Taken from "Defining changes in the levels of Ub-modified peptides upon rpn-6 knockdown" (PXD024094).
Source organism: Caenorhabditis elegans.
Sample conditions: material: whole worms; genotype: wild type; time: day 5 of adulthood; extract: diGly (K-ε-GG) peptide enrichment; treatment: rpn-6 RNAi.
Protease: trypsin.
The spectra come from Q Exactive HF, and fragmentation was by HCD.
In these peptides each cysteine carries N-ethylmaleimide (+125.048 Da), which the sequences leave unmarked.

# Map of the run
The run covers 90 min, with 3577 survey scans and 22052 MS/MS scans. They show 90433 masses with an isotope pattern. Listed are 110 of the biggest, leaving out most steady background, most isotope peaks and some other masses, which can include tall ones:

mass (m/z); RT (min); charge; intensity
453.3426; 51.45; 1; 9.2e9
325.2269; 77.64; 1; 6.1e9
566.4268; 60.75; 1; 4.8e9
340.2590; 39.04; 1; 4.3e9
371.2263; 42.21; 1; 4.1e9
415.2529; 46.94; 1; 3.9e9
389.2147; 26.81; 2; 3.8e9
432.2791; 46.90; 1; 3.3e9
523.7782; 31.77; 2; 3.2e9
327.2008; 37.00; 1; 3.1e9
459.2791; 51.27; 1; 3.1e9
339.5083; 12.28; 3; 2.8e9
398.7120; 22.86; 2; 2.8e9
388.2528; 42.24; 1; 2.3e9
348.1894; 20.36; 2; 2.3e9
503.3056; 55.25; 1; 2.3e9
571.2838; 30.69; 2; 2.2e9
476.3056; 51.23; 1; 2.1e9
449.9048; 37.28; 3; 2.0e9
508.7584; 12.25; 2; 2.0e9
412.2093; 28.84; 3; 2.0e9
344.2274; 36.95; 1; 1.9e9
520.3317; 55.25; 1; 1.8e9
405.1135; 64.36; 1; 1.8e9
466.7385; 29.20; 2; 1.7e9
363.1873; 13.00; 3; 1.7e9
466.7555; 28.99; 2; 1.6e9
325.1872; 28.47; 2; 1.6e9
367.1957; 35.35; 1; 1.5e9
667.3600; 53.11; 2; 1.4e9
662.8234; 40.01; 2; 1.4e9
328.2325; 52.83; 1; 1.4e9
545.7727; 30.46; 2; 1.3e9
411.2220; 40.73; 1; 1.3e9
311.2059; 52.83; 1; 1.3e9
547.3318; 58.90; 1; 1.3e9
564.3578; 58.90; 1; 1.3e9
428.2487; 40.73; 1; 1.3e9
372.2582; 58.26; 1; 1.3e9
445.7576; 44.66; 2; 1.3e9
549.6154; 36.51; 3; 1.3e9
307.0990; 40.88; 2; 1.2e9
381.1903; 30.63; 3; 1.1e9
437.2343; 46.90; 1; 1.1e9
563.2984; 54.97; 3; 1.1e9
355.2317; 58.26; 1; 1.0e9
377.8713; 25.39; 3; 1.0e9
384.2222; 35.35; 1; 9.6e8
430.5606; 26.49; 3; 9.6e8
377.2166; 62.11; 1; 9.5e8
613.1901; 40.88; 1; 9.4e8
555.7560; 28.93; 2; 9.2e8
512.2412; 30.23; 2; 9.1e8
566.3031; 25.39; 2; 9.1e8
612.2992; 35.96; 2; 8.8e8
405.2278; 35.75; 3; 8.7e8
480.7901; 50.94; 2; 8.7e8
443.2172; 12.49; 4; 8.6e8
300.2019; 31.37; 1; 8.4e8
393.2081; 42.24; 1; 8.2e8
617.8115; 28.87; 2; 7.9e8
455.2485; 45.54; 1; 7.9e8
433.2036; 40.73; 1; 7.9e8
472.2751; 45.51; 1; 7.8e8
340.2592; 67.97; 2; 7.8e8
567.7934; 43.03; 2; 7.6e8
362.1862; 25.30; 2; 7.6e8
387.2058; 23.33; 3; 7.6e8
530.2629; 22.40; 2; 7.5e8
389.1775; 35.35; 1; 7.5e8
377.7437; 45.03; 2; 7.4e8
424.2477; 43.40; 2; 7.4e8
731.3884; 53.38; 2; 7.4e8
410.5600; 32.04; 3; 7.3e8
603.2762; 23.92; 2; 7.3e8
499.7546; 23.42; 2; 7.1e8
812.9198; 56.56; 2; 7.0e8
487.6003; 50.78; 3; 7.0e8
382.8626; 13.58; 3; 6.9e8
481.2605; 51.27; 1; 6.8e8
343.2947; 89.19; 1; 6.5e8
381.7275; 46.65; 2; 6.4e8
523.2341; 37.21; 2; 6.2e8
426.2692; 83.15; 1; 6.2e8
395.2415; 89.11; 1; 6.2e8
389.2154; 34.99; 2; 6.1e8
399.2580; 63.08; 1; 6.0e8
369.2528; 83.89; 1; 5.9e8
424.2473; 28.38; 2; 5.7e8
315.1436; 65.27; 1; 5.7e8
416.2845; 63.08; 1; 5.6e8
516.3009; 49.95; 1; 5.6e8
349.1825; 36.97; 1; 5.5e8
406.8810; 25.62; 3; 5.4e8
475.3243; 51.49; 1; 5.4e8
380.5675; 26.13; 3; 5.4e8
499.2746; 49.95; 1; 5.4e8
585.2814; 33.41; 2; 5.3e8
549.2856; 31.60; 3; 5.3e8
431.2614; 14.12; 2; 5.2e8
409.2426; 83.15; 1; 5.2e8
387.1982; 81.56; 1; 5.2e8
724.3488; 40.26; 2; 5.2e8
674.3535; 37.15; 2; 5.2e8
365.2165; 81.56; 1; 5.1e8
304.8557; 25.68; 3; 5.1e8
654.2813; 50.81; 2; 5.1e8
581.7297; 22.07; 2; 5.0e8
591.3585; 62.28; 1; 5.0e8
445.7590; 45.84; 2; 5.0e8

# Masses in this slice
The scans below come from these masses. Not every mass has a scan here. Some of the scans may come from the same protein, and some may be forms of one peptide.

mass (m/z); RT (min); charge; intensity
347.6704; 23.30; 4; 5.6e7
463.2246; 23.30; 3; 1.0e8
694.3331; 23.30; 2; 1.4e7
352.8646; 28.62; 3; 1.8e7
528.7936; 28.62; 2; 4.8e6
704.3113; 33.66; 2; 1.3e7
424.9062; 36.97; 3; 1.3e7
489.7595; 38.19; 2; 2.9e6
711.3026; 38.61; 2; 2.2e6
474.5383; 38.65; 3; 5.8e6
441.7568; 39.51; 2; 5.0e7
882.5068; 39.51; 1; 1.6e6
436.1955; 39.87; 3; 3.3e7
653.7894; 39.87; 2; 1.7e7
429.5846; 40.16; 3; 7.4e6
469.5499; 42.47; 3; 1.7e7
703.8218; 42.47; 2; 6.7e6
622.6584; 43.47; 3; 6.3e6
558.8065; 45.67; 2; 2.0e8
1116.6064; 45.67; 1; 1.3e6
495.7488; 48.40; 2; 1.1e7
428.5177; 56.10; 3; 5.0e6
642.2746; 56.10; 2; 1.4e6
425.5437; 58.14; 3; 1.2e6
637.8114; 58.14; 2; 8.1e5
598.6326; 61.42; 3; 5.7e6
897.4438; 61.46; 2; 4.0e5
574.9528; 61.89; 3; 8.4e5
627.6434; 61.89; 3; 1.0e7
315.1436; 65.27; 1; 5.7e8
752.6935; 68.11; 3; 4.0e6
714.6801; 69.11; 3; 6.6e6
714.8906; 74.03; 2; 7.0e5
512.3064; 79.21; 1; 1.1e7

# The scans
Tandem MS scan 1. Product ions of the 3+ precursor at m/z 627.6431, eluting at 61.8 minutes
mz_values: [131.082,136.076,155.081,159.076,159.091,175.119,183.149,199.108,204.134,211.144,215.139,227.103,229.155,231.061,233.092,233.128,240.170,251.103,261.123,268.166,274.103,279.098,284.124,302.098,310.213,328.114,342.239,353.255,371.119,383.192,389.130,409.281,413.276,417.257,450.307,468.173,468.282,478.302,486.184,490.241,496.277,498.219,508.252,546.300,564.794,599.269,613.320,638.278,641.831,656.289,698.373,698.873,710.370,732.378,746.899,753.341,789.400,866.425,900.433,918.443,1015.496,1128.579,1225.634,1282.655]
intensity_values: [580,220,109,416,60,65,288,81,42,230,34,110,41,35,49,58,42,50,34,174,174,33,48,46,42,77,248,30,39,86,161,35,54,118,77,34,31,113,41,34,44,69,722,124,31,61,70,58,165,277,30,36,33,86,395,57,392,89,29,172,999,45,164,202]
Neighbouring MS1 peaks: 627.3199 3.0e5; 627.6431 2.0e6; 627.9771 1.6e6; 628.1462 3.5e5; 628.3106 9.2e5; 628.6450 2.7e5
Peak assignments: y1 = 175.119, y2 = 417.257, y3 = 546.300, y4 = 732.378, y5 = 789.400, y6 = 918.443, y7 = 1015.496, y7++ = 508.252, y8 = 1128.579, y8++ = 564.794, y9 = 1225.634, y9++ = 613.320, y10 = 1282.655, y10++ = 641.831, y11++ = 698.373, y12++ = 746.899, b2 = 159.076, b3 = 274.103, b4 = 389.130, b5 = 486.184, b6 = 599.269, b7 = 656.289, b8 = 753.341, b9 = 866.425, y6-H2O = 900.433, b4-H2O = 371.119, b5-H2O = 468.173, b7-H2O = 638.278, a2 = 131.082, int. GP = 155.081, int. PL-CO = 183.149, int. PE-CO = 199.108, int. PL = 211.144, int. PE = 227.103, int. DD = 231.061, int. PLG = 268.166, int. PEG = 284.124, int. ADD = 302.098, int. DDP = 328.114, int. DPLG = 383.192, int. PLGPL = 478.302, immonium W = 159.091, y11++ isotope = 698.873
Peptide call: SADDPLGPLPEGWEK(gg)R
Est. probability: 99%
Protein: E3 ubiquitin-protein ligase wwp-1 (wwp-1, Q9N2Z7)

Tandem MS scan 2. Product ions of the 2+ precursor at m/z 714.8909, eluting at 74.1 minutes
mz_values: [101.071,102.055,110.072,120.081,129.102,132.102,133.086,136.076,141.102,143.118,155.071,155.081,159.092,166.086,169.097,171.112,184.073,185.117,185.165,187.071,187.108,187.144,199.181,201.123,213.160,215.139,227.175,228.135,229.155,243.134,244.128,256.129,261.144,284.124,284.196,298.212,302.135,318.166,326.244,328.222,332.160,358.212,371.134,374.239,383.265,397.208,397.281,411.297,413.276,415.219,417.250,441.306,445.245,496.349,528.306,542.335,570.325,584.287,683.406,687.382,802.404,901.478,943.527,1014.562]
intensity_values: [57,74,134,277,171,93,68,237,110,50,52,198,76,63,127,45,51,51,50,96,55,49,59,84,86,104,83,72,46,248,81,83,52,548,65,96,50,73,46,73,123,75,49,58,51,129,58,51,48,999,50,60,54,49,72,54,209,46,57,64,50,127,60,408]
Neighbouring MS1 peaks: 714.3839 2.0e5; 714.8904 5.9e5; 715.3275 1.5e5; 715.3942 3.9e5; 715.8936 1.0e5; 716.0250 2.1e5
Peak assignments: y1 = 132.102, y2 = 261.144, y3 = 318.166, y4 = 415.219, y5 = 528.306, b2 = 169.097, b3 = 332.160, b4 = 445.245, b5 = 687.382, b6 = 802.404, b7 = 901.478, b8 = 1014.562, y2-H2O = 243.134, y4-H2O = 397.208, a2 = 141.102, a4 = 417.250, int. PG = 155.081, int. VL-CO = 185.165, int. GE = 187.071, int. VL = 213.160, int. PGE = 284.124, int. IK(gg)DV = 570.325, immonium E = 102.055, immonium Y = 136.076
Peptide call: APYIK(gg)DVLPGEL
Est. probability: 99%
Protein: Glutathione S-transferase P (gst-1, P10299)

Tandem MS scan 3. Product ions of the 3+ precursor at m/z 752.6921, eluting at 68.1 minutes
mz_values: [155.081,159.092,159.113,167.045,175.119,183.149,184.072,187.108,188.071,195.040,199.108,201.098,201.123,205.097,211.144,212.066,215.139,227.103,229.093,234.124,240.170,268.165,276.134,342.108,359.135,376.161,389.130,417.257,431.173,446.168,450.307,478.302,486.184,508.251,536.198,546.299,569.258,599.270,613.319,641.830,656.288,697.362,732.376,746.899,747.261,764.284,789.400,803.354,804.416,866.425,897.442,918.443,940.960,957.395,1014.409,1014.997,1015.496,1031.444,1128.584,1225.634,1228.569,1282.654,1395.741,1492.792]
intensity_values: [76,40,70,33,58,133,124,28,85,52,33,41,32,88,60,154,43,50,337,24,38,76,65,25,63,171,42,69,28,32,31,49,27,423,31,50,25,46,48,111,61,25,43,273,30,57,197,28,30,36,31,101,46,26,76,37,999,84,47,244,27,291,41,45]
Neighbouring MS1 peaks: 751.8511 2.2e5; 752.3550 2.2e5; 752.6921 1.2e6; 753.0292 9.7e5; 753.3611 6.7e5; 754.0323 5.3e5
Relative to scan 1, the neutral mass is about 375.15 Da heavier. Shared peaks include that scan's y7, y7++, y8, y9, y9++, y10, y10++ and y12++. Moved by the same mass: that scan's b4 to 764.284 (b7 here), b7 to 1031.444 (b10 here).
Peak assignments: y1 = 175.119, y2 = 417.257, y3 = 546.299, y4 = 732.376, y5 = 789.400, y6 = 918.443, y7 = 1015.496, y7++ = 508.251, y8 = 1128.584, y9 = 1225.634, y9++ = 613.319, y10 = 1282.654, y10++ = 641.830, y11 = 1395.741, y12 = 1492.792, y12++ = 746.899, y13++ = 804.416, y15++ = 897.442, y16++ = 940.960, b2 = 229.093, b3 = 376.161, b7 = 764.284, b10 = 1031.444, b2-NH3 = 212.066, b3-NH3 = 359.135, b4-NH3 = 446.168, b7-NH3 = 747.261, b9-NH3 = 957.395, b10-NH3 = 1014.409, a2 = 201.098, int. GP = 155.081, int. PL-CO = 183.149, int. PE-CO = 199.108, int. PL = 211.144, int. PE = 227.103, int. PLG = 268.165, int. SADD = 389.130, int. PLGPL = 478.302, immonium W = 159.092
Peptide call: NNFSADDPLGPLPEGWEK(gg)R
Est. probability: 99%
Protein: E3 ubiquitin-protein ligase wwp-1 (wwp-1, Q9N2Z7)

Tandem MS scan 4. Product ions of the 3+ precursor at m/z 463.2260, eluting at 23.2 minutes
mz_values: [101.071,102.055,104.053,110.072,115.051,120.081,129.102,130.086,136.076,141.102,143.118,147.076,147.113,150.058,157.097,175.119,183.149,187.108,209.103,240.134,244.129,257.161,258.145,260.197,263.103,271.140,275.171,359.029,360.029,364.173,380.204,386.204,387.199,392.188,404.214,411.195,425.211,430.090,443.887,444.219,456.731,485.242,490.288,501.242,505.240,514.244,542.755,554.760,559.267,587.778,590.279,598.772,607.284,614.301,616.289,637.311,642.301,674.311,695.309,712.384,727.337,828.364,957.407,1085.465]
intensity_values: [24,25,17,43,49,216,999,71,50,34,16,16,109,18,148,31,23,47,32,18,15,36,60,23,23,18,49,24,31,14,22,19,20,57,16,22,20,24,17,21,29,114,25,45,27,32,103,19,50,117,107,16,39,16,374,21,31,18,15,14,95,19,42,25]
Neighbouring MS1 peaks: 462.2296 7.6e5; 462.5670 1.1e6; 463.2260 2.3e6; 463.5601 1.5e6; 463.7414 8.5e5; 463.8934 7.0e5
Peak assignments: y1 = 147.113, y2 = 275.171, y3 = 404.214, y5 = 590.279, y6 = 727.337, y6++ = 364.173, y7++ = 485.242, y8++ = 542.755, y9++ = 616.289, y9+++ = 411.195, y10+++ = 444.219, b2 = 157.097, y1-NH3 = 130.086, y2-H2O = 257.161, y2-NH3 = 258.145, y3-H2O = 386.204, y9-H2O++ = 607.284, a2 = 129.102, int. FD = 263.103, int. K(gg)H = 380.204, int. FDK(gg) = 505.240, int. FDK(gg)H = 642.301, immonium Q = 101.071, immonium E = 102.055, immonium H = 110.072, immonium F = 120.081
Peptide call: GVFDK(gg)HGEEQK
Est. probability: 99%
Protein: glutathione transferase (gst-24, Q93694)

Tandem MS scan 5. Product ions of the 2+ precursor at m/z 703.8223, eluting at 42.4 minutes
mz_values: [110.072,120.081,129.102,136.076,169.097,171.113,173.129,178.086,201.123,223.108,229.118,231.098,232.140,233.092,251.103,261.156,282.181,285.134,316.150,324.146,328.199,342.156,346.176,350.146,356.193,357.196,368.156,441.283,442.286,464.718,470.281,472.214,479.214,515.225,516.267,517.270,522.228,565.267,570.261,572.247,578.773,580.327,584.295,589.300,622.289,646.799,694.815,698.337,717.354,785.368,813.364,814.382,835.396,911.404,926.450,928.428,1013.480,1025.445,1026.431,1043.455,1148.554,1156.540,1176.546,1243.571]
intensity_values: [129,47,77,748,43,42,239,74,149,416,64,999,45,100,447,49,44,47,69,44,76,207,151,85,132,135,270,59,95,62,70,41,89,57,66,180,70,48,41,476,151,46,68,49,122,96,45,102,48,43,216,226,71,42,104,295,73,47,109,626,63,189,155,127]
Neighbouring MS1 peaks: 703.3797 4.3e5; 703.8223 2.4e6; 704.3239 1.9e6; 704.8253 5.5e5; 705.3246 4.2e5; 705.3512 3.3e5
Peak assignments: y2 = 231.098, y3 = 368.156, y4 = 515.225, y5 = 572.247, y6 = 814.382, y7 = 928.428, y7++ = 464.718, y8 = 1043.455, y8++ = 522.228, y9 = 1156.540, y9++ = 578.773, y10 = 1243.571, y10++ = 622.289, b2 = 251.103, b4 = 479.214, b6 = 835.396, b9 = 1176.546, y3-H2O = 350.146, y7-NH3 = 911.404, y8-H2O = 1025.445, y8-NH3 = 1026.431, y9-NH3++ = 570.261, b2-H2O = 233.092, b3-H2O = 346.176, a2 = 223.108, a9 = 1148.554, precursor-H2O++ = 694.815, int. SI-CO = 173.129, int. SI = 201.123, int. ID = 229.118, int. FH = 285.134, int. SID = 316.150, int. GFH = 342.156, int. DNK(gg) = 472.214, int. K(gg)GFH = 584.295, immonium H = 110.072, immonium F = 120.081, immonium Y = 136.076
Peptide call: YSIDNK(gg)GFHPD
Est. probability: 99%
Protein: Peptide transporter family 1 (pept-1, Q21219)

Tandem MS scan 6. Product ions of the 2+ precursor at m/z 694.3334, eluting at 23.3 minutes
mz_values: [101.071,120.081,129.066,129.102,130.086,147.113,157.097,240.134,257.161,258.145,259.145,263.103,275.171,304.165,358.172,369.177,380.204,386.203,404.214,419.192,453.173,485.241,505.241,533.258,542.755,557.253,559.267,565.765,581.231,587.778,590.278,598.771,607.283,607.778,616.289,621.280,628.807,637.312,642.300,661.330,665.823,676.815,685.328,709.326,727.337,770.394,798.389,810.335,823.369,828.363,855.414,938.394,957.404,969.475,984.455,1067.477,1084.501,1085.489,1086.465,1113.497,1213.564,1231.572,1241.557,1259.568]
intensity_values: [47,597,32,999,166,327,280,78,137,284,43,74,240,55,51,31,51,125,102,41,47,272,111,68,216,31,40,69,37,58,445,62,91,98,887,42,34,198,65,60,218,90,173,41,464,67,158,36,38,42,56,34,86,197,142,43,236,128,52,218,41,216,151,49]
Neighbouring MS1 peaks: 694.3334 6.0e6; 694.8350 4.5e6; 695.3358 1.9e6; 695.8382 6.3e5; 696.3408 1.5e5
The same neutral mass as scan 4, in a different charge state and at about the same time. Shared peaks include scan 4's y1, y2, y3, y5, y6, y7++, y8++ and y9++.
Peak assignments: y1 = 147.113, y2 = 275.171, y3 = 404.214, y4 = 533.258, y5 = 590.278, y6 = 727.337, y7 = 969.475, y7++ = 485.241, y8 = 1084.501, y8++ = 542.755, y9 = 1231.572, y9++ = 616.289, y10++ = 665.823, b2 = 157.097, b3 = 304.165, b4 = 419.192, b5 = 661.330, b6 = 798.389, b7 = 855.414, b8 = 984.455, b9 = 1113.497, b9++ = 557.253, b10 = 1241.557, b10++ = 621.280, y1-NH3 = 130.086, y2-H2O = 257.161, y2-NH3 = 258.145, y3-H2O = 386.203, y6-H2O = 709.326, y8-NH3 = 1067.477, y9-H2O = 1213.564, y9-H2O++ = 607.283, y9-NH3++ = 607.778, a2 = 129.102, a6 = 770.394, precursor-H2O++ = 685.328, int. FD = 263.103, int. DK(gg) = 358.172, int. K(gg)H = 380.204, int. HGEE = 453.173, int. FDK(gg) = 505.241, int. FDK(gg)H = 642.300, immonium Q = 101.071, immonium F = 120.081
Peptide call: GVFDK(gg)HGEEQK
Est. probability: 99%
Protein: glutathione transferase (gst-24, Q93694)

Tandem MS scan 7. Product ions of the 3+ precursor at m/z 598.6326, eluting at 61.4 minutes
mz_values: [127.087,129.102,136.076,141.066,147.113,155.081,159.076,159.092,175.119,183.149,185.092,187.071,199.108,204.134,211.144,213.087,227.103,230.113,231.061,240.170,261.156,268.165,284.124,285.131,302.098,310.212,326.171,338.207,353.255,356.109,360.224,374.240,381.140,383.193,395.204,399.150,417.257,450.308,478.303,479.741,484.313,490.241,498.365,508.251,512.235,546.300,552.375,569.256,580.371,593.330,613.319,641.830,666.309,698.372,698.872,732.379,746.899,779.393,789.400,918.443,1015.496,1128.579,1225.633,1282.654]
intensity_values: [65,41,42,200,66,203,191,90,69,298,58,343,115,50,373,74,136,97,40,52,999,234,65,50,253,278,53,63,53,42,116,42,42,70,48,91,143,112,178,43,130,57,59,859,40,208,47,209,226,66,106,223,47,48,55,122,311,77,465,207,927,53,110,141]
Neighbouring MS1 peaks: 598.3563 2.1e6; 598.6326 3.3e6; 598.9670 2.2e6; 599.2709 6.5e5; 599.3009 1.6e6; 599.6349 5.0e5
Relative to scan 1, the neutral mass is about 87.03 Da lighter. The peaks in common include that scan's y7++, y8, y9, y9++, y10, y10++, y11++ and y12++. Shifted by that mass: that scan's b3 to 187.071 (b2 here), b4 to 302.098 (b3 here), b5 to 399.150 (b4 here), b6 to 512.235 (b5 here), b7 to 569.256 (b6 here).
Peak assignments: y1 = 175.119, y2 = 417.257, y3 = 546.300, y4 = 732.379, y5 = 789.400, y5++ = 395.204, y6 = 918.443, y7 = 1015.496, y7++ = 508.251, y8 = 1128.579, y9 = 1225.633, y9++ = 613.319, y10 = 1282.654, y10++ = 641.830, y11++ = 698.372, y12++ = 746.899, b2 = 187.071, b3 = 302.098, b4 = 399.150, b5 = 512.235, b6 = 569.256, b7 = 666.309, b8 = 779.393, b4-H2O = 381.140, a2 = 159.076, int. GP-CO = 127.087, int. GP = 155.081, int. PL-CO = 183.149, int. DP-CO = 185.092, int. PE-CO = 199.108, int. PL = 211.144, int. DP = 213.087, int. PE = 227.103, int. DD = 231.061, int. PLG = 268.165, int. PEG = 284.124, int. DPL = 326.171, int. DPLG = 383.193, int. PLGPL = 478.303, immonium W = 159.092, y11++ isotope = 698.872
Peptide call: ADDPLGPLPEGWEK(gg)R
Est. probability: 99%
Protein: E3 ubiquitin-protein ligase wwp-1 (wwp-1, Q9N2Z7)

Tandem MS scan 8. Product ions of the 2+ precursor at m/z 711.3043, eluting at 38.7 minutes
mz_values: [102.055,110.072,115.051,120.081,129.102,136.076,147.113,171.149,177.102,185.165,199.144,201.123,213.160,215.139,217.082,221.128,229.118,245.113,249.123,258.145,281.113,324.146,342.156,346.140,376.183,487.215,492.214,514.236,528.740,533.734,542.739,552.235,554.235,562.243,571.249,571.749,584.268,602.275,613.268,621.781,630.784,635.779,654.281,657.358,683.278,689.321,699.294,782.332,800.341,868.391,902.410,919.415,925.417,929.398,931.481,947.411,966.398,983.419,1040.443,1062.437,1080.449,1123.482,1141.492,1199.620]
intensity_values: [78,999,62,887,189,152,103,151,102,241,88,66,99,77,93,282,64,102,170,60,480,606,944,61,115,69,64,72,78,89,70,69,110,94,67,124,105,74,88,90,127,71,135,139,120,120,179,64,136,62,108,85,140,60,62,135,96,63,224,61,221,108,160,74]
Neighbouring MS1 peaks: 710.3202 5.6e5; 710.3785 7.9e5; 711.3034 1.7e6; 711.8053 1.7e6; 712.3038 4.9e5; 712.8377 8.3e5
Peak assignments: y2 = 281.113, y8 = 1080.449, b3 = 342.156, b5 = 554.235, b6 = 683.278, b7 = 925.417, b8 = 1040.443, b9 = 1141.492, b9++ = 571.249, y8-H2O = 1062.437, b3-H2O = 324.146, b9-H2O = 1123.482, b9-H2O++ = 562.243, b10-H2O++ = 635.779, a2 = 177.102, int. DT = 217.082, int. TF-CO = 221.128, int. TF = 249.123, int. DEK(gg) = 487.215, int. PDEK(gg) = 584.268, int. PDEK(gg)D = 699.294, int. PDEK(gg)DT = 800.341, immonium E = 102.055, immonium H = 110.072, immonium F = 120.081
Peptide call: GFHPDEK(gg)DTFD
Est. probability: 99%
Protein: Peptide transporter family 1 (pept-1, Q21219)

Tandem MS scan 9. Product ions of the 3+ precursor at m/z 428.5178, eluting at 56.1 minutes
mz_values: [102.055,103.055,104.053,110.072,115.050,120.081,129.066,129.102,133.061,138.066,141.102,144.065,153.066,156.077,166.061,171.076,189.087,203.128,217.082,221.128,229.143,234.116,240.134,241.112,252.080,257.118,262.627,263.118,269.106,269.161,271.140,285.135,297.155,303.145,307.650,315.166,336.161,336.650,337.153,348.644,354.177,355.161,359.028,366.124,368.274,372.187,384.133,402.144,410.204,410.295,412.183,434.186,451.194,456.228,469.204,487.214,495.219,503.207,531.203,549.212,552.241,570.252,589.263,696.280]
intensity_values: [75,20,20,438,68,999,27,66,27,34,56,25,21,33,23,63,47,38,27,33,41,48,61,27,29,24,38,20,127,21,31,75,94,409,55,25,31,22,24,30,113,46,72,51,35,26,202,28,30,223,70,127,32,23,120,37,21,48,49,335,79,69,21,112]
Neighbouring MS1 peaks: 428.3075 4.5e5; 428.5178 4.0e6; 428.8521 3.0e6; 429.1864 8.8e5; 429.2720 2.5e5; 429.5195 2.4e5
Peak assignments: y2 = 303.145, y3 = 434.186, y4 = 549.212, y5 = 696.280, y5++ = 348.644, b2 = 372.187, b3 = 487.214, y2-H2O = 285.135, y4-H2O = 531.203, b2-H2O = 354.177, b2-NH3 = 355.161, b3-H2O = 469.204, b4-H2O = 570.252, a1 = 102.055, int. DT-CO = 189.087, int. DT = 217.082, int. MH-CO = 241.112, int. MH = 269.106, int. DMH = 384.133, immonium M = 104.053, immonium H = 110.072, immonium F = 120.081
Peptide call: EK(gg)DTFDMHF
Est. probability: 99%
Protein: Peptide transporter family 1 (pept-1, Q21219)

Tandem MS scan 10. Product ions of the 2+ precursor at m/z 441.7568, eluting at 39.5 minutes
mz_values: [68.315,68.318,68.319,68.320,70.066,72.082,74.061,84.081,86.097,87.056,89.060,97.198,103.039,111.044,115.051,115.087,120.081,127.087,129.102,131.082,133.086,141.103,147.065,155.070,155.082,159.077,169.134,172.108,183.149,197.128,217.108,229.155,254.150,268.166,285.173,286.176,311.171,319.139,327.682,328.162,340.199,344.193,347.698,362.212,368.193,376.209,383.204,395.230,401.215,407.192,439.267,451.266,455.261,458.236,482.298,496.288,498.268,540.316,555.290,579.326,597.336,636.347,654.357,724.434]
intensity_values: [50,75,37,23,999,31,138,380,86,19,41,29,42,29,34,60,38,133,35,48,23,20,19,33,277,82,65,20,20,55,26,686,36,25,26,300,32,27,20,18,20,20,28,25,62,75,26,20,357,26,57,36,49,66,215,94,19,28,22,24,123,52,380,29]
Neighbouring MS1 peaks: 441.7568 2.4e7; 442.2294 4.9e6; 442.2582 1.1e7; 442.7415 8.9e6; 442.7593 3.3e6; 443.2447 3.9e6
Peak assignments: y2 = 229.155, y3 = 286.176, y5 = 482.298, y6 = 724.434, b2 = 159.077, b3 = 401.215, b4 = 498.268, b5 = 597.336, b6 = 654.357, b6++ = 327.682, b7++ = 376.209, y3-H2O = 268.166, b3-H2O = 383.204, b5-H2O = 579.326, b6-H2O = 636.347, a1 = 74.061, a2 = 131.082, int. GP-CO = 127.087, int. GP = 155.082, int. PV-CO = 169.134, int. PV = 197.128, int. PVG = 254.150, int. K(gg)P = 340.199, int. K(gg)PV = 439.267, int. GK(gg)PV = 496.288, immonium P = 70.066, immonium V = 72.082, immonium L/I = 86.097
Peptide call: TGK(gg)PVGPL
Est. probability: 99%
Protein: E3 ubiquitin-protein ligase wwp-1 (wwp-1, Q9N2Z7)

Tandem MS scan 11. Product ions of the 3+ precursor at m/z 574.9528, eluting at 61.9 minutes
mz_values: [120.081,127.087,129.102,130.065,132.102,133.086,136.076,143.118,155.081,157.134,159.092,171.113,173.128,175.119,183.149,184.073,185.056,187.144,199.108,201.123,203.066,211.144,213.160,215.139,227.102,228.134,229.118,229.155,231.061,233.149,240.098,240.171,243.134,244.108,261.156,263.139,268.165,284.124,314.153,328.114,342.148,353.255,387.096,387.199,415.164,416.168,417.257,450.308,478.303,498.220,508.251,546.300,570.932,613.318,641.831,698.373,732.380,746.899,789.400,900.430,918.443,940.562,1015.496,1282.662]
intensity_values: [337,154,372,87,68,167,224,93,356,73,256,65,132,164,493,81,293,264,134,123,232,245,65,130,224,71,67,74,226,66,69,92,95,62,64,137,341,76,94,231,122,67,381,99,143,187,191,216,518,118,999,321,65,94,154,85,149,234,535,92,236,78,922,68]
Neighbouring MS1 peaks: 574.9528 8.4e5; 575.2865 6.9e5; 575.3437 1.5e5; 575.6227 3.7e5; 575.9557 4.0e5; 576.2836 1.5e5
Compared with scan 7, this peptide measures about 71.04 Da lighter. Recurring here: that scan's y6, y7, y7++, y9++, y10, y10++, y11++ and y12++. Shifted by that mass: scan 7's b3 to 231.061 (b2 here), b4 to 328.114 (b3 here), b6 to 498.220 (b5 here).
Peak assignments: y1 = 175.119, y2 = 417.257, y3 = 546.300, y4 = 732.380, y5 = 789.400, y6 = 918.443, y7 = 1015.496, y7++ = 508.251, y9++ = 613.318, y10 = 1282.662, y10++ = 641.831, y11++ = 698.373, y12++ = 746.899, b2 = 231.061, b3 = 328.114, b5 = 498.220, y6-H2O = 900.430, a2 = 203.066, int. GP-CO = 127.087, int. LG-CO = 143.118, int. GP = 155.081, int. LG = 171.113, int. PL-CO = 183.149, int. PE-CO = 199.108, int. PL = 211.144, int. PE = 227.102, int. GW = 244.108, int. PLG = 268.165, int. PEG = 284.124, int. PLGPL = 478.303, immonium W = 159.092
Peptide call: DDPLGPLPEGWEK(gg)R
Est. probability: 99%
Protein: E3 ubiquitin-protein ligase wwp-1 (wwp-1, Q9N2Z7)

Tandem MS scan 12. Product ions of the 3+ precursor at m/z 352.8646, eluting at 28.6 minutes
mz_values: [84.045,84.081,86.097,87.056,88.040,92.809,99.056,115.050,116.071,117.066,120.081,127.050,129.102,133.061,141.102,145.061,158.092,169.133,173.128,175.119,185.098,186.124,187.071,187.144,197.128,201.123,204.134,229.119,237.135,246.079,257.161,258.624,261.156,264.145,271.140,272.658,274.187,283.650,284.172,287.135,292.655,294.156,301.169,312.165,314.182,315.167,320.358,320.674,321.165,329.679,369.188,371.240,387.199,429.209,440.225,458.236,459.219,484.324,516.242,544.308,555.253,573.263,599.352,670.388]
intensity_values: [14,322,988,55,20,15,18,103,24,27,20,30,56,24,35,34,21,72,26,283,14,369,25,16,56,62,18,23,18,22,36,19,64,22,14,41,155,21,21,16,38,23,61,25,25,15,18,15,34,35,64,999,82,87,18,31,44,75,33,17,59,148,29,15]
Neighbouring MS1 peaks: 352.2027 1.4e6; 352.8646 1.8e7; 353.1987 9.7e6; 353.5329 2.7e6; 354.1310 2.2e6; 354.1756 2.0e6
Peak assignments: y1 = 175.119, y2 = 274.187, y3 = 371.240, y3++ = 186.124, y4 = 484.324, y5 = 599.352, y6 = 670.388, b2 = 145.061, b3 = 387.199, b4 = 458.236, b5 = 573.263, b5++ = 287.135, y1-NH3 = 158.092, y2-NH3 = 257.161, b2-H2O = 127.050, b3-H2O = 369.188, b3-H2O++ = 185.098, b4-H2O = 440.225, b5-H2O = 555.253, a2 = 117.066, int. PV-CO = 169.133, int. AD = 187.071, int. PV = 197.128, int. DI-CO = 201.123, int. DI = 229.119, int. K(gg)A = 314.182, int. K(gg)AD = 429.209, int. SK(gg)AD = 516.242, immonium L/I = 86.097, immonium D = 88.040
Peptide call: GSK(gg)ADIPVR
Est. probability: 99%
Protein: Calponin-homology (CH) domain-containing protein (fln-2, D0VWL6)

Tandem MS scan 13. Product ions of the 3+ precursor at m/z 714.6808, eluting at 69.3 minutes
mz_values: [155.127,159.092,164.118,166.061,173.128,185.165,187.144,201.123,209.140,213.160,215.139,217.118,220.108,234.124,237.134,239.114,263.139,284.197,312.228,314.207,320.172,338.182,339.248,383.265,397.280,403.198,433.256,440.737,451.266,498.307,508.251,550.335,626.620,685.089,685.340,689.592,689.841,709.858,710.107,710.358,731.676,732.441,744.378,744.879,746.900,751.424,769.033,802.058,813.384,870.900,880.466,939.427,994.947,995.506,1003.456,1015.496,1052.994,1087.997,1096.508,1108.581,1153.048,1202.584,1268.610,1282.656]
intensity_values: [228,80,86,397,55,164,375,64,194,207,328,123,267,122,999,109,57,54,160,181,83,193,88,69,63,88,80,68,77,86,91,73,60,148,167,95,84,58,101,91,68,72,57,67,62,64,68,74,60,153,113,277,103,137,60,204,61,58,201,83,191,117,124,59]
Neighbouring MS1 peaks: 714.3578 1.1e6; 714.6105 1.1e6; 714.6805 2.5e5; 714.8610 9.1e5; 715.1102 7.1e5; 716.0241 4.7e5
Against scan 3, the neutral mass is about 114.03 Da lighter. The peaks in common include scan 3's y7, y7++, y10 and y12++.
Peak assignments: y7 = 1015.496, y7++ = 508.251, y10 = 1282.656, y12++ = 746.900, a2 = 234.124, immonium W = 159.092
Peptide call: NFSADDPLGPLPEGWEK(gg)R
Est. probability: 50%
Protein: E3 ubiquitin-protein ligase wwp-1 (wwp-1, Q9N2Z7), if the peptide is right

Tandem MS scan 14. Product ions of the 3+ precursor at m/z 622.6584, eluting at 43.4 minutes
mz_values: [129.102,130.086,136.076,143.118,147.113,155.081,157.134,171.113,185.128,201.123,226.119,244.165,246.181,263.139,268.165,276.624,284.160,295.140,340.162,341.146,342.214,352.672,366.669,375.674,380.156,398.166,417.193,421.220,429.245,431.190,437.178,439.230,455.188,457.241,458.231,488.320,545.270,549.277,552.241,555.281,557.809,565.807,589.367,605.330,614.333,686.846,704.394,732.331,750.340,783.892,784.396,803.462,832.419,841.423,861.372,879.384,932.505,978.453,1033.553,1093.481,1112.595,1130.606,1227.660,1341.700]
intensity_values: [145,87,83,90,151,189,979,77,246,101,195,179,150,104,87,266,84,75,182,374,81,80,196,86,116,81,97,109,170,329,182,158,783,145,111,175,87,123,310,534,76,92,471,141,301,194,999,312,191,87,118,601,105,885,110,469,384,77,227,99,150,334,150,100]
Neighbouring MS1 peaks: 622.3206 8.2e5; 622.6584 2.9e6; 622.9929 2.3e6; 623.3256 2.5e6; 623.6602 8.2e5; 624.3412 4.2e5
Peak assignments: y1 = 147.113, y2 = 246.181, y3 = 488.320, y4 = 589.367, y5 = 704.394, y6 = 803.462, y7 = 932.505, y8 = 1033.553, y9 = 1130.606, y9++ = 565.807, y10 = 1227.660, y10++ = 614.333, y12 = 1341.700, y16++ = 841.423, b2 = 185.128, y1-H2O = 129.102, y1-NH3 = 130.086, y9-H2O = 1112.595, y10-H2O++ = 605.330, y15-H2O++ = 783.892, y16-H2O++ = 832.419, a2 = 157.134, int. PG = 155.081, int. PGA = 226.119, int. IPG = 268.165, int. PGAN(deam) = 341.146, int. K(gg)V = 342.214, int. PGAN(deam)G = 398.166, int. PGAN(deam)GG = 455.188, y15-H2O++ isotope = 784.396
Peptide call: AIPGAN(deam)GGPPTEVDTK(gg)VK
Est. probability: 90%
Protein: Calponin-homology (CH) domain-containing protein (fln-2, D0VWL6)

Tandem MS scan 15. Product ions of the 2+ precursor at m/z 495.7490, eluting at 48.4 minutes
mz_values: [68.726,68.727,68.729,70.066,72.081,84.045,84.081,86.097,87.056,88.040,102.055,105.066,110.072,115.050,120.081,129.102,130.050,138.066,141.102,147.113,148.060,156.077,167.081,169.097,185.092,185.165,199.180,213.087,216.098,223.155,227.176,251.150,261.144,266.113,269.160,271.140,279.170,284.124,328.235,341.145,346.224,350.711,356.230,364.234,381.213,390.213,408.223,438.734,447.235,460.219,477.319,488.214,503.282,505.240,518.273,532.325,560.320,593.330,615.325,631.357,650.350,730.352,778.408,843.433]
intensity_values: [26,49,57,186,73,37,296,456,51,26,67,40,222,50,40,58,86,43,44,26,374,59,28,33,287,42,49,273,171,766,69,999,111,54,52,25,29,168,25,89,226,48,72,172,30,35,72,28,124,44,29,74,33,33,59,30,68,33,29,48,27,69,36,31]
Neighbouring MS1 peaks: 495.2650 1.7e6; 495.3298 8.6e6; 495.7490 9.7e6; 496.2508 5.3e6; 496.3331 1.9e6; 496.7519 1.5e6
Peak assignments: y1 = 148.060, y2 = 261.144, y3 = 503.282, y4 = 650.350, y6 = 778.408, b2 = 213.087, b3 = 284.124, b4 = 341.145, b5 = 488.214, b6 = 730.352, b7 = 843.433, y1-H2O = 130.050, b3-H2O = 266.113, a1 = 88.040, a2 = 185.092, a5 = 460.219, int. GFK(gg) = 447.235, int. AGFK(gg) = 518.273, int. GFK(gg)I = 560.320, int. PAGFK(gg) = 615.325, immonium P = 70.066, immonium E-H2O = 84.045, immonium L/I = 86.097, immonium E = 102.055, immonium F = 120.081
Peptide call: DPAGFK(gg)IE
Est. probability: 99%
Protein: Nucleosome assembly protein 1-like 1 (nap-1, Q19007)

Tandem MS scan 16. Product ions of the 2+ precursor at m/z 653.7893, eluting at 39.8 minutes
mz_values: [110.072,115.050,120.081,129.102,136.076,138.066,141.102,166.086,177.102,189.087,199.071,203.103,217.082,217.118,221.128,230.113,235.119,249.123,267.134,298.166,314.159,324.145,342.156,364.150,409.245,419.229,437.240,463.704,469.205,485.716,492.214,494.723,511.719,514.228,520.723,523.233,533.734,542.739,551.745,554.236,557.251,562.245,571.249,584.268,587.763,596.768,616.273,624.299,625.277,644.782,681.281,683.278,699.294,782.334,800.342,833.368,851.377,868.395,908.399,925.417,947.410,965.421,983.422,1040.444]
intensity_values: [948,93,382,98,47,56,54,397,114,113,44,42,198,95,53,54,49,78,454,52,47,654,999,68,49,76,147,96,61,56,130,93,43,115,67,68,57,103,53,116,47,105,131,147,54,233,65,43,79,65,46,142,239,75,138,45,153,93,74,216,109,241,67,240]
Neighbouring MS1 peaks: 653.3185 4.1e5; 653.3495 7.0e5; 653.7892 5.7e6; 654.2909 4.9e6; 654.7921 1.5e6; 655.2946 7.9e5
Against scan 8, the neutral mass is about 115.03 Da lighter. Recurring here: that scan's b3, b5, b6, b7, b8 and b9++. Moved by the same mass: scan 8's y2 to 166.086 (y1 here), y8 to 965.421 (y7 here).
Peak assignments: y1 = 166.086, y2 = 267.134, y4 = 624.299, y7 = 965.421, y8++ = 551.745, y9++ = 625.277, b3 = 342.156, b5 = 554.236, b6 = 683.278, b7 = 925.417, b8 = 1040.444, b8++ = 520.723, b9++ = 571.249, y2-H2O = 249.123, y3-H2O = 364.150, y7-H2O = 947.410, y8-H2O++ = 542.739, y9-H2O++ = 616.273, b3-H2O = 324.145, b8-H2O++ = 511.719, b9-H2O++ = 562.245, a2 = 177.102, a3 = 314.159, precursor-H2O++ = 644.782, int. DT-CO = 189.087, int. DT-H2O = 199.071, int. DT = 217.082, int. HP = 235.119, int. PDEK(gg) = 584.268, int. PDEK(gg)D = 699.294, int. PDEK(gg)DT = 800.342, immonium H = 110.072, immonium F = 120.081
Peptide call: GFHPDEK(gg)DTF
Est. probability: 99%
Protein: Peptide transporter family 1 (pept-1, Q21219)

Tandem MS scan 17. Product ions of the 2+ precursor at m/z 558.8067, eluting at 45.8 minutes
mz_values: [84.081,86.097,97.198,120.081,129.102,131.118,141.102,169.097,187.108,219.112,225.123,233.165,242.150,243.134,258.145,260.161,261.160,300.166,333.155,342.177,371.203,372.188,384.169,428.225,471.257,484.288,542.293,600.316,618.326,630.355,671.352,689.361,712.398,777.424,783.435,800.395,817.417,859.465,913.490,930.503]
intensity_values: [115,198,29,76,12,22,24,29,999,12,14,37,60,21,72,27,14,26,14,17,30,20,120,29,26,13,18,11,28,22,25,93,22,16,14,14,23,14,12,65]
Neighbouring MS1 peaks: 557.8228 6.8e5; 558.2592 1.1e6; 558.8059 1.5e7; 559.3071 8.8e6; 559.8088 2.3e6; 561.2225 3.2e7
Peak assignments: y2 = 187.108, y3 = 258.145, b2 = 242.150, b3 = 484.288, b5 = 712.398, b6 = 859.465, b7 = 930.503, y2-H2O = 169.097, b2-NH3 = 225.123, int. FA = 219.112, int. QK(gg) = 371.203, int. K(gg)E = 372.188, int. K(gg)EV = 471.257, int. K(gg)EVF = 618.326, immonium L/I = 86.097, immonium F = 120.081
Peptide call: IQK(gg)EVFAPA
Est. probability: 99%
Protein: glutathione transferase (gst-24, Q93694)

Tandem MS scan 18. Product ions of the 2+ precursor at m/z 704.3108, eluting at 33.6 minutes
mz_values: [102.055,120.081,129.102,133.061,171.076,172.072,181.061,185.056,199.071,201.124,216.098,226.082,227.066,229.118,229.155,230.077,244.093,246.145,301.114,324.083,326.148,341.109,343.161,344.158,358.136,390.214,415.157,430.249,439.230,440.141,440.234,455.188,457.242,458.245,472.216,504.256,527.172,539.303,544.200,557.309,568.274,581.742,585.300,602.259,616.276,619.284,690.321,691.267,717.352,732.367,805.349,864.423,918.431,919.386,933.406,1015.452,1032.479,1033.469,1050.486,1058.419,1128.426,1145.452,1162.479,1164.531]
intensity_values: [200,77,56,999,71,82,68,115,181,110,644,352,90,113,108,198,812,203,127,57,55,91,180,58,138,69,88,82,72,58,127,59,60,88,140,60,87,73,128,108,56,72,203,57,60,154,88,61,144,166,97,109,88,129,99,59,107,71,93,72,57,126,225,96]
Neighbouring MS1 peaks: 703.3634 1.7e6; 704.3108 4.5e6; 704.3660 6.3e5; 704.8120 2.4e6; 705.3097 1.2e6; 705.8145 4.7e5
Peak assignments: y1 = 133.061, y2 = 246.145, y5 = 717.352, y6 = 864.423, y8 = 1050.486, y9 = 1164.531, b2 = 244.093, b3 = 358.136, b4 = 415.157, b5 = 544.200, b6 = 691.267, b7 = 933.406, b9 = 1162.479, b9++ = 581.742, y2-NH3 = 229.118, y3-H2O = 343.161, y8-H2O = 1032.479, y8-NH3 = 1033.469, b2-H2O = 226.082, b2-NH3 = 227.066, b3-NH3 = 341.109, b5-NH3 = 527.172, b9-NH3 = 1145.452, a2 = 216.098, int. NG = 172.072, int. ND = 230.077, int. ENG = 301.114, int. FK(gg) = 390.214, int. K(gg)ND = 472.216, int. FK(gg)N = 504.256, int. K(gg)NDI = 585.300, int. FK(gg)ND = 619.284, immonium E = 102.055, immonium F = 120.081
Peptide call: NENGEFK(gg)NDIN
Est. probability: 99%
Protein: E3 ubiquitin-protein ligase wwp-1 (wwp-1, Q9N2Z7)

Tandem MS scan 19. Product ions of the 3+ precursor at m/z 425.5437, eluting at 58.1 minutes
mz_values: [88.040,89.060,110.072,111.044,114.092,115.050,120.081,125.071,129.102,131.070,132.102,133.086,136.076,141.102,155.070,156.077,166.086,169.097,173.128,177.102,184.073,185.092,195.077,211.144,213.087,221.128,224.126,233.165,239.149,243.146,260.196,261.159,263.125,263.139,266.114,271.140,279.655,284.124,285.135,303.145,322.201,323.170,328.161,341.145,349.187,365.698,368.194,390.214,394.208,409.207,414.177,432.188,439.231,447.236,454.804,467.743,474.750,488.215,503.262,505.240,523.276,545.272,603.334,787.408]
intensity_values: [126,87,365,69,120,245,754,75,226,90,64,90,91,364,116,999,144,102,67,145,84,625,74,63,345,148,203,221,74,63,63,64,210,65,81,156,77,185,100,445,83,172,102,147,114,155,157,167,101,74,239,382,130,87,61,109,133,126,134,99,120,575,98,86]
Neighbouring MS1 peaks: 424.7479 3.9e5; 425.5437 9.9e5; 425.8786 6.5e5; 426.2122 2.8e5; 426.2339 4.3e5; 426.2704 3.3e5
Compared with scan 15, this peptide measures about 284.13 Da heavier. Shared peaks include that scan's b2, b3, b4 and b5. Shifted by that mass: that scan's y1 to 432.188 (y3 here), y2 to 545.272 (y4 here), y3 to 787.408 (y5 here).
Peak assignments: y1 = 156.077, y2 = 303.145, y3 = 432.188, y4 = 545.272, y5 = 787.408, y5++ = 394.208, y6++ = 467.743, b2 = 213.087, b3 = 284.124, b4 = 341.145, b5 = 488.215, y2-H2O = 285.135, y3-H2O = 414.177, b2-H2O = 195.077, b3-H2O = 266.114, a1 = 88.040, a2 = 185.092, int. PA-CO = 141.102, int. PA = 169.097, int. FK(gg) = 390.214, int. GFK(gg) = 447.236, immonium H = 110.072, immonium F = 120.081
Peptide call: DPAGFK(gg)IEFH
Est. probability: 99%
Protein: Nucleosome assembly protein 1-like 1 (nap-1, Q19007)

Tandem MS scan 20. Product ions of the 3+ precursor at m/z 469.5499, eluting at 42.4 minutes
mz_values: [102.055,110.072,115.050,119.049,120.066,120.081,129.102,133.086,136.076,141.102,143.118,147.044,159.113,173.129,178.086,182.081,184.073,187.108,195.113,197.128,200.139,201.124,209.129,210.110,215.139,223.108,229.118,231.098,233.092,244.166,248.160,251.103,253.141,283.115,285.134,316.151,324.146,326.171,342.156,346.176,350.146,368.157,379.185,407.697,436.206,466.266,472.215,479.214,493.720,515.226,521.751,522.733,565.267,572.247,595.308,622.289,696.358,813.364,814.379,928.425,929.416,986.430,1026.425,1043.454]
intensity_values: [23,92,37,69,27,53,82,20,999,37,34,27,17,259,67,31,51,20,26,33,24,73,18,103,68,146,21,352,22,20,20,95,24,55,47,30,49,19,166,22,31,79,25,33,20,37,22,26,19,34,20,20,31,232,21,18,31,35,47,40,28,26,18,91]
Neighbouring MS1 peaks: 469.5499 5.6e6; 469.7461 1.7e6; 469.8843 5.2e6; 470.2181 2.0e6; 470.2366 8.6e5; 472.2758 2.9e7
The same neutral mass as scan 5, in a different charge state and at about the same time. Shared peaks include scan 5's y2, y3, y4, y5, y6, y7, y8 and y10++.
Peak assignments: y2 = 231.098, y3 = 368.157, y4 = 515.226, y5 = 572.247, y6 = 814.379, y6++ = 407.697, y7 = 928.425, y8 = 1043.454, y10++ = 622.289, b2 = 251.103, b4 = 479.214, y3-H2O = 350.146, y8-NH3 = 1026.425, b2-H2O = 233.092, b3-H2O = 346.176, a2 = 223.108, int. SI-CO = 173.129, int. SI = 201.124, int. ID = 229.118, int. FH = 285.134, int. SID = 316.151, int. GFH = 342.156, int. DNK(gg) = 472.215, immonium H = 110.072, immonium F = 120.081, immonium Y = 136.076
Peptide call: YSIDNK(gg)GFHPD
Est. probability: 99%
Protein: Peptide transporter family 1 (pept-1, Q21219)

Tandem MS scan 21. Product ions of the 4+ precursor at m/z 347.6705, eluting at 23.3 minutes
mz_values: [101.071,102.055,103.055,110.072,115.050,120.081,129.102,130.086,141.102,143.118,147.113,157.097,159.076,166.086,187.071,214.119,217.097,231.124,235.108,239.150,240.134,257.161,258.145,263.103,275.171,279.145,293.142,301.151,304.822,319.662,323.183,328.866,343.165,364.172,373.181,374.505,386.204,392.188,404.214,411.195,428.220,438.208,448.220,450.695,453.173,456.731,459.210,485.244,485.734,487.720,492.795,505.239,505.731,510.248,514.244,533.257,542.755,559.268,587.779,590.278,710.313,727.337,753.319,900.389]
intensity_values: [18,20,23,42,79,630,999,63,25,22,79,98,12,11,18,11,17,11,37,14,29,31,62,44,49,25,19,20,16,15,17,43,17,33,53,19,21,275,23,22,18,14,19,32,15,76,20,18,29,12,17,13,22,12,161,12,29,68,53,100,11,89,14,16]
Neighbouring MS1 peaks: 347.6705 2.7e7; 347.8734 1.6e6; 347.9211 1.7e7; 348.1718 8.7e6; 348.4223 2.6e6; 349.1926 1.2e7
Same neutral mass as scan 6, at another charge and at about the same time. Recurring here: scan 6's y1, y2, y3, y4, y5, y6, y7++ and y8++.
Peak assignments: y1 = 147.113, y2 = 275.171, y3 = 404.214, y4 = 533.257, y5 = 590.278, y6 = 727.337, y6++ = 364.172, y7++ = 485.244, y8++ = 542.755, y9+++ = 411.195, b2 = 157.097, y1-NH3 = 130.086, y2-H2O = 257.161, y2-NH3 = 258.145, y3-H2O = 386.204, y6-NH3 = 710.313, a2 = 129.102, precursor-H2O++++ = 343.165, int. GE-CO = 159.076, int. GE = 187.071, int. FD-CO = 235.108, int. FD = 263.103, int. HGEE = 453.173, int. FDK(gg) = 505.239, immonium Q = 101.071, immonium E = 102.055, immonium H = 110.072, immonium F = 120.081
Peptide call: GVFDK(gg)HGEEQK
Est. probability: 99%
Protein: glutathione transferase (gst-24, Q93694)

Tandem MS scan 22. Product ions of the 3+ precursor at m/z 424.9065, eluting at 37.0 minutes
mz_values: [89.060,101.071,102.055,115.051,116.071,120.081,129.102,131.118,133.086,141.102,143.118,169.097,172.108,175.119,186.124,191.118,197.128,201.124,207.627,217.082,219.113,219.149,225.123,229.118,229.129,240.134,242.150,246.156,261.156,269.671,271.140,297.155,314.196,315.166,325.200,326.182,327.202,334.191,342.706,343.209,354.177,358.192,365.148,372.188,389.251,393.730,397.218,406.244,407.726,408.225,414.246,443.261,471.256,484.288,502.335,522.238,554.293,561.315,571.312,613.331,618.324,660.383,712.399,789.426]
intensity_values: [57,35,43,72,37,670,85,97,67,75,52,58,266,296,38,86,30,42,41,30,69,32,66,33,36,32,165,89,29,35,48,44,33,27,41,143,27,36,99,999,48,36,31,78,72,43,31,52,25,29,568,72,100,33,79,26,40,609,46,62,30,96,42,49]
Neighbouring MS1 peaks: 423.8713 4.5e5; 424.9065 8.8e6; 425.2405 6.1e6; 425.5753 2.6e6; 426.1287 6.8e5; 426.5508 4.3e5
Compared with scan 17, the neutral mass is about 156.10 Da heavier. The peaks in common include that scan's b2, b3 and b5. Shifted by that mass: scan 17's y2 to 343.209 (y3 here), y3 to 414.246 (y4 here).
Peak assignments: y1 = 175.119, y2 = 246.156, y3 = 343.209, y3++ = 172.108, y4 = 414.246, y4++ = 207.627, y5 = 561.315, y6 = 660.383, y7 = 789.426, b2 = 242.150, b3 = 484.288, b4 = 613.331, b5 = 712.399, y2-NH3 = 229.129, y3-H2O = 325.200, y3-NH3 = 326.182, y4-NH3 = 397.218, y9-H2O++ = 571.312, b2-NH3 = 225.123, int. AP-CO = 141.102, int. AP = 169.097, int. FA-CO = 191.118, int. EV-CO = 201.124, int. FA = 219.113, int. EV = 229.118, int. APA = 240.134, int. K(gg)E-H2O = 354.177, int. K(gg)E = 372.188, int. K(gg)EV = 471.256, int. K(gg)EVF = 618.324, immonium Q = 101.071, immonium E = 102.055, immonium F = 120.081
Peptide call: IQK(gg)EVFAPAR
Est. probability: 99%
Protein: glutathione transferase (gst-24, Q93694)

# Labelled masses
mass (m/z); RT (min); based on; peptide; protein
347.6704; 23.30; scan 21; GVFDK(gg)HGEEQK; gst-24
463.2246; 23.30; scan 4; GVFDK(gg)HGEEQK; gst-24
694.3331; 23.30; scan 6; GVFDK(gg)HGEEQK; gst-24
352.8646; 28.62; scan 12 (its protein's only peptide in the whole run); GSK(gg)ADIPVR; fln-2 (rests on one peptide)
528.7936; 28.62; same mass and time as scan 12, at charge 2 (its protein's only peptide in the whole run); GSK(gg)ADIPVR; fln-2 (rests on one peptide)
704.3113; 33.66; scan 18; NENGEFK(gg)NDIN; wwp-1
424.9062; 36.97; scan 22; IQK(gg)EVFAPAR; gst-24
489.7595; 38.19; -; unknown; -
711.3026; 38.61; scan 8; GFHPDEK(gg)DTFD; pept-1
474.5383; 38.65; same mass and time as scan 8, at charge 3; GFHPDEK(gg)DTFD; pept-1
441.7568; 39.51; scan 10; TGK(gg)PVGPL; wwp-1
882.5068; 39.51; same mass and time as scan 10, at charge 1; TGK(gg)PVGPL; wwp-1
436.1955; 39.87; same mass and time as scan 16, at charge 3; GFHPDEK(gg)DTF; pept-1
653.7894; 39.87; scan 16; GFHPDEK(gg)DTF; pept-1
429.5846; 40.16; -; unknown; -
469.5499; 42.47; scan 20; YSIDNK(gg)GFHPD; pept-1
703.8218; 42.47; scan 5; YSIDNK(gg)GFHPD; pept-1
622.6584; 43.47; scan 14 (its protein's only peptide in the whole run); AIPGAN(deam)GGPPTEVDTK(gg)VK; fln-2 (rests on one peptide)
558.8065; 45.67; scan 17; IQK(gg)EVFAPA; gst-24
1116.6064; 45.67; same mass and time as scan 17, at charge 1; IQK(gg)EVFAPA; gst-24
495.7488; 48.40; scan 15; DPAGFK(gg)IE; nap-1
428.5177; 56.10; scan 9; EK(gg)DTFDMHF; pept-1
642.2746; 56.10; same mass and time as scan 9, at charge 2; EK(gg)DTFDMHF; pept-1
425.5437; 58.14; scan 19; DPAGFK(gg)IEFH; nap-1
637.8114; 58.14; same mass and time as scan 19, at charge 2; DPAGFK(gg)IEFH; nap-1
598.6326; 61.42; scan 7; ADDPLGPLPEGWEK(gg)R; wwp-1
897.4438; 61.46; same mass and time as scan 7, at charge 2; ADDPLGPLPEGWEK(gg)R; wwp-1
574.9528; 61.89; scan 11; DDPLGPLPEGWEK(gg)R; wwp-1
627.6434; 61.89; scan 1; SADDPLGPLPEGWEK(gg)R; wwp-1
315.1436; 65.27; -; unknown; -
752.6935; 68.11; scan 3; NNFSADDPLGPLPEGWEK(gg)R; wwp-1
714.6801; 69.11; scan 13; NFSADDPLGPLPEGWEK(gg)R (uncertain); wwp-1, if the peptide is right
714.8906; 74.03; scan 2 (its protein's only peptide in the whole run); APYIK(gg)DVLPGEL; gst-1 (rests on one peptide)
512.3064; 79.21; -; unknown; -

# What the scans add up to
- Scans 1, 3, 7, 10, 11 and 18: 6 peptides of E3 ubiquitin-protein ligase wwp-1 (wwp-1, Q9N2Z7). These scans cover residues 117-127, 315-333 and 399-406 of its 794 residues. Scan 13 may belong here too.
- Scans 4, 6, 17, 21 and 22: 3 peptides of glutathione transferase (gst-24, Q93694). These scans cover residues 122-131 and 173-183 of its 209 residues.
- Scans 5, 8, 9, 16 and 20: 4 peptides of Peptide transporter family 1 (pept-1, Q21219). These scans cover residues 816-835 of its 835 residues.
- Scans 12 and 14: 2 peptides of Calponin-homology (CH) domain-containing protein (fln-2, D0VWL6). These scans cover residues 1863-1880 and 3295-3303 of its 3611 residues.
- Scans 15 and 19: 2 peptides of Nucleosome assembly protein 1-like 1 (nap-1, Q19007). These scans cover residues 152-161 of its 316 residues.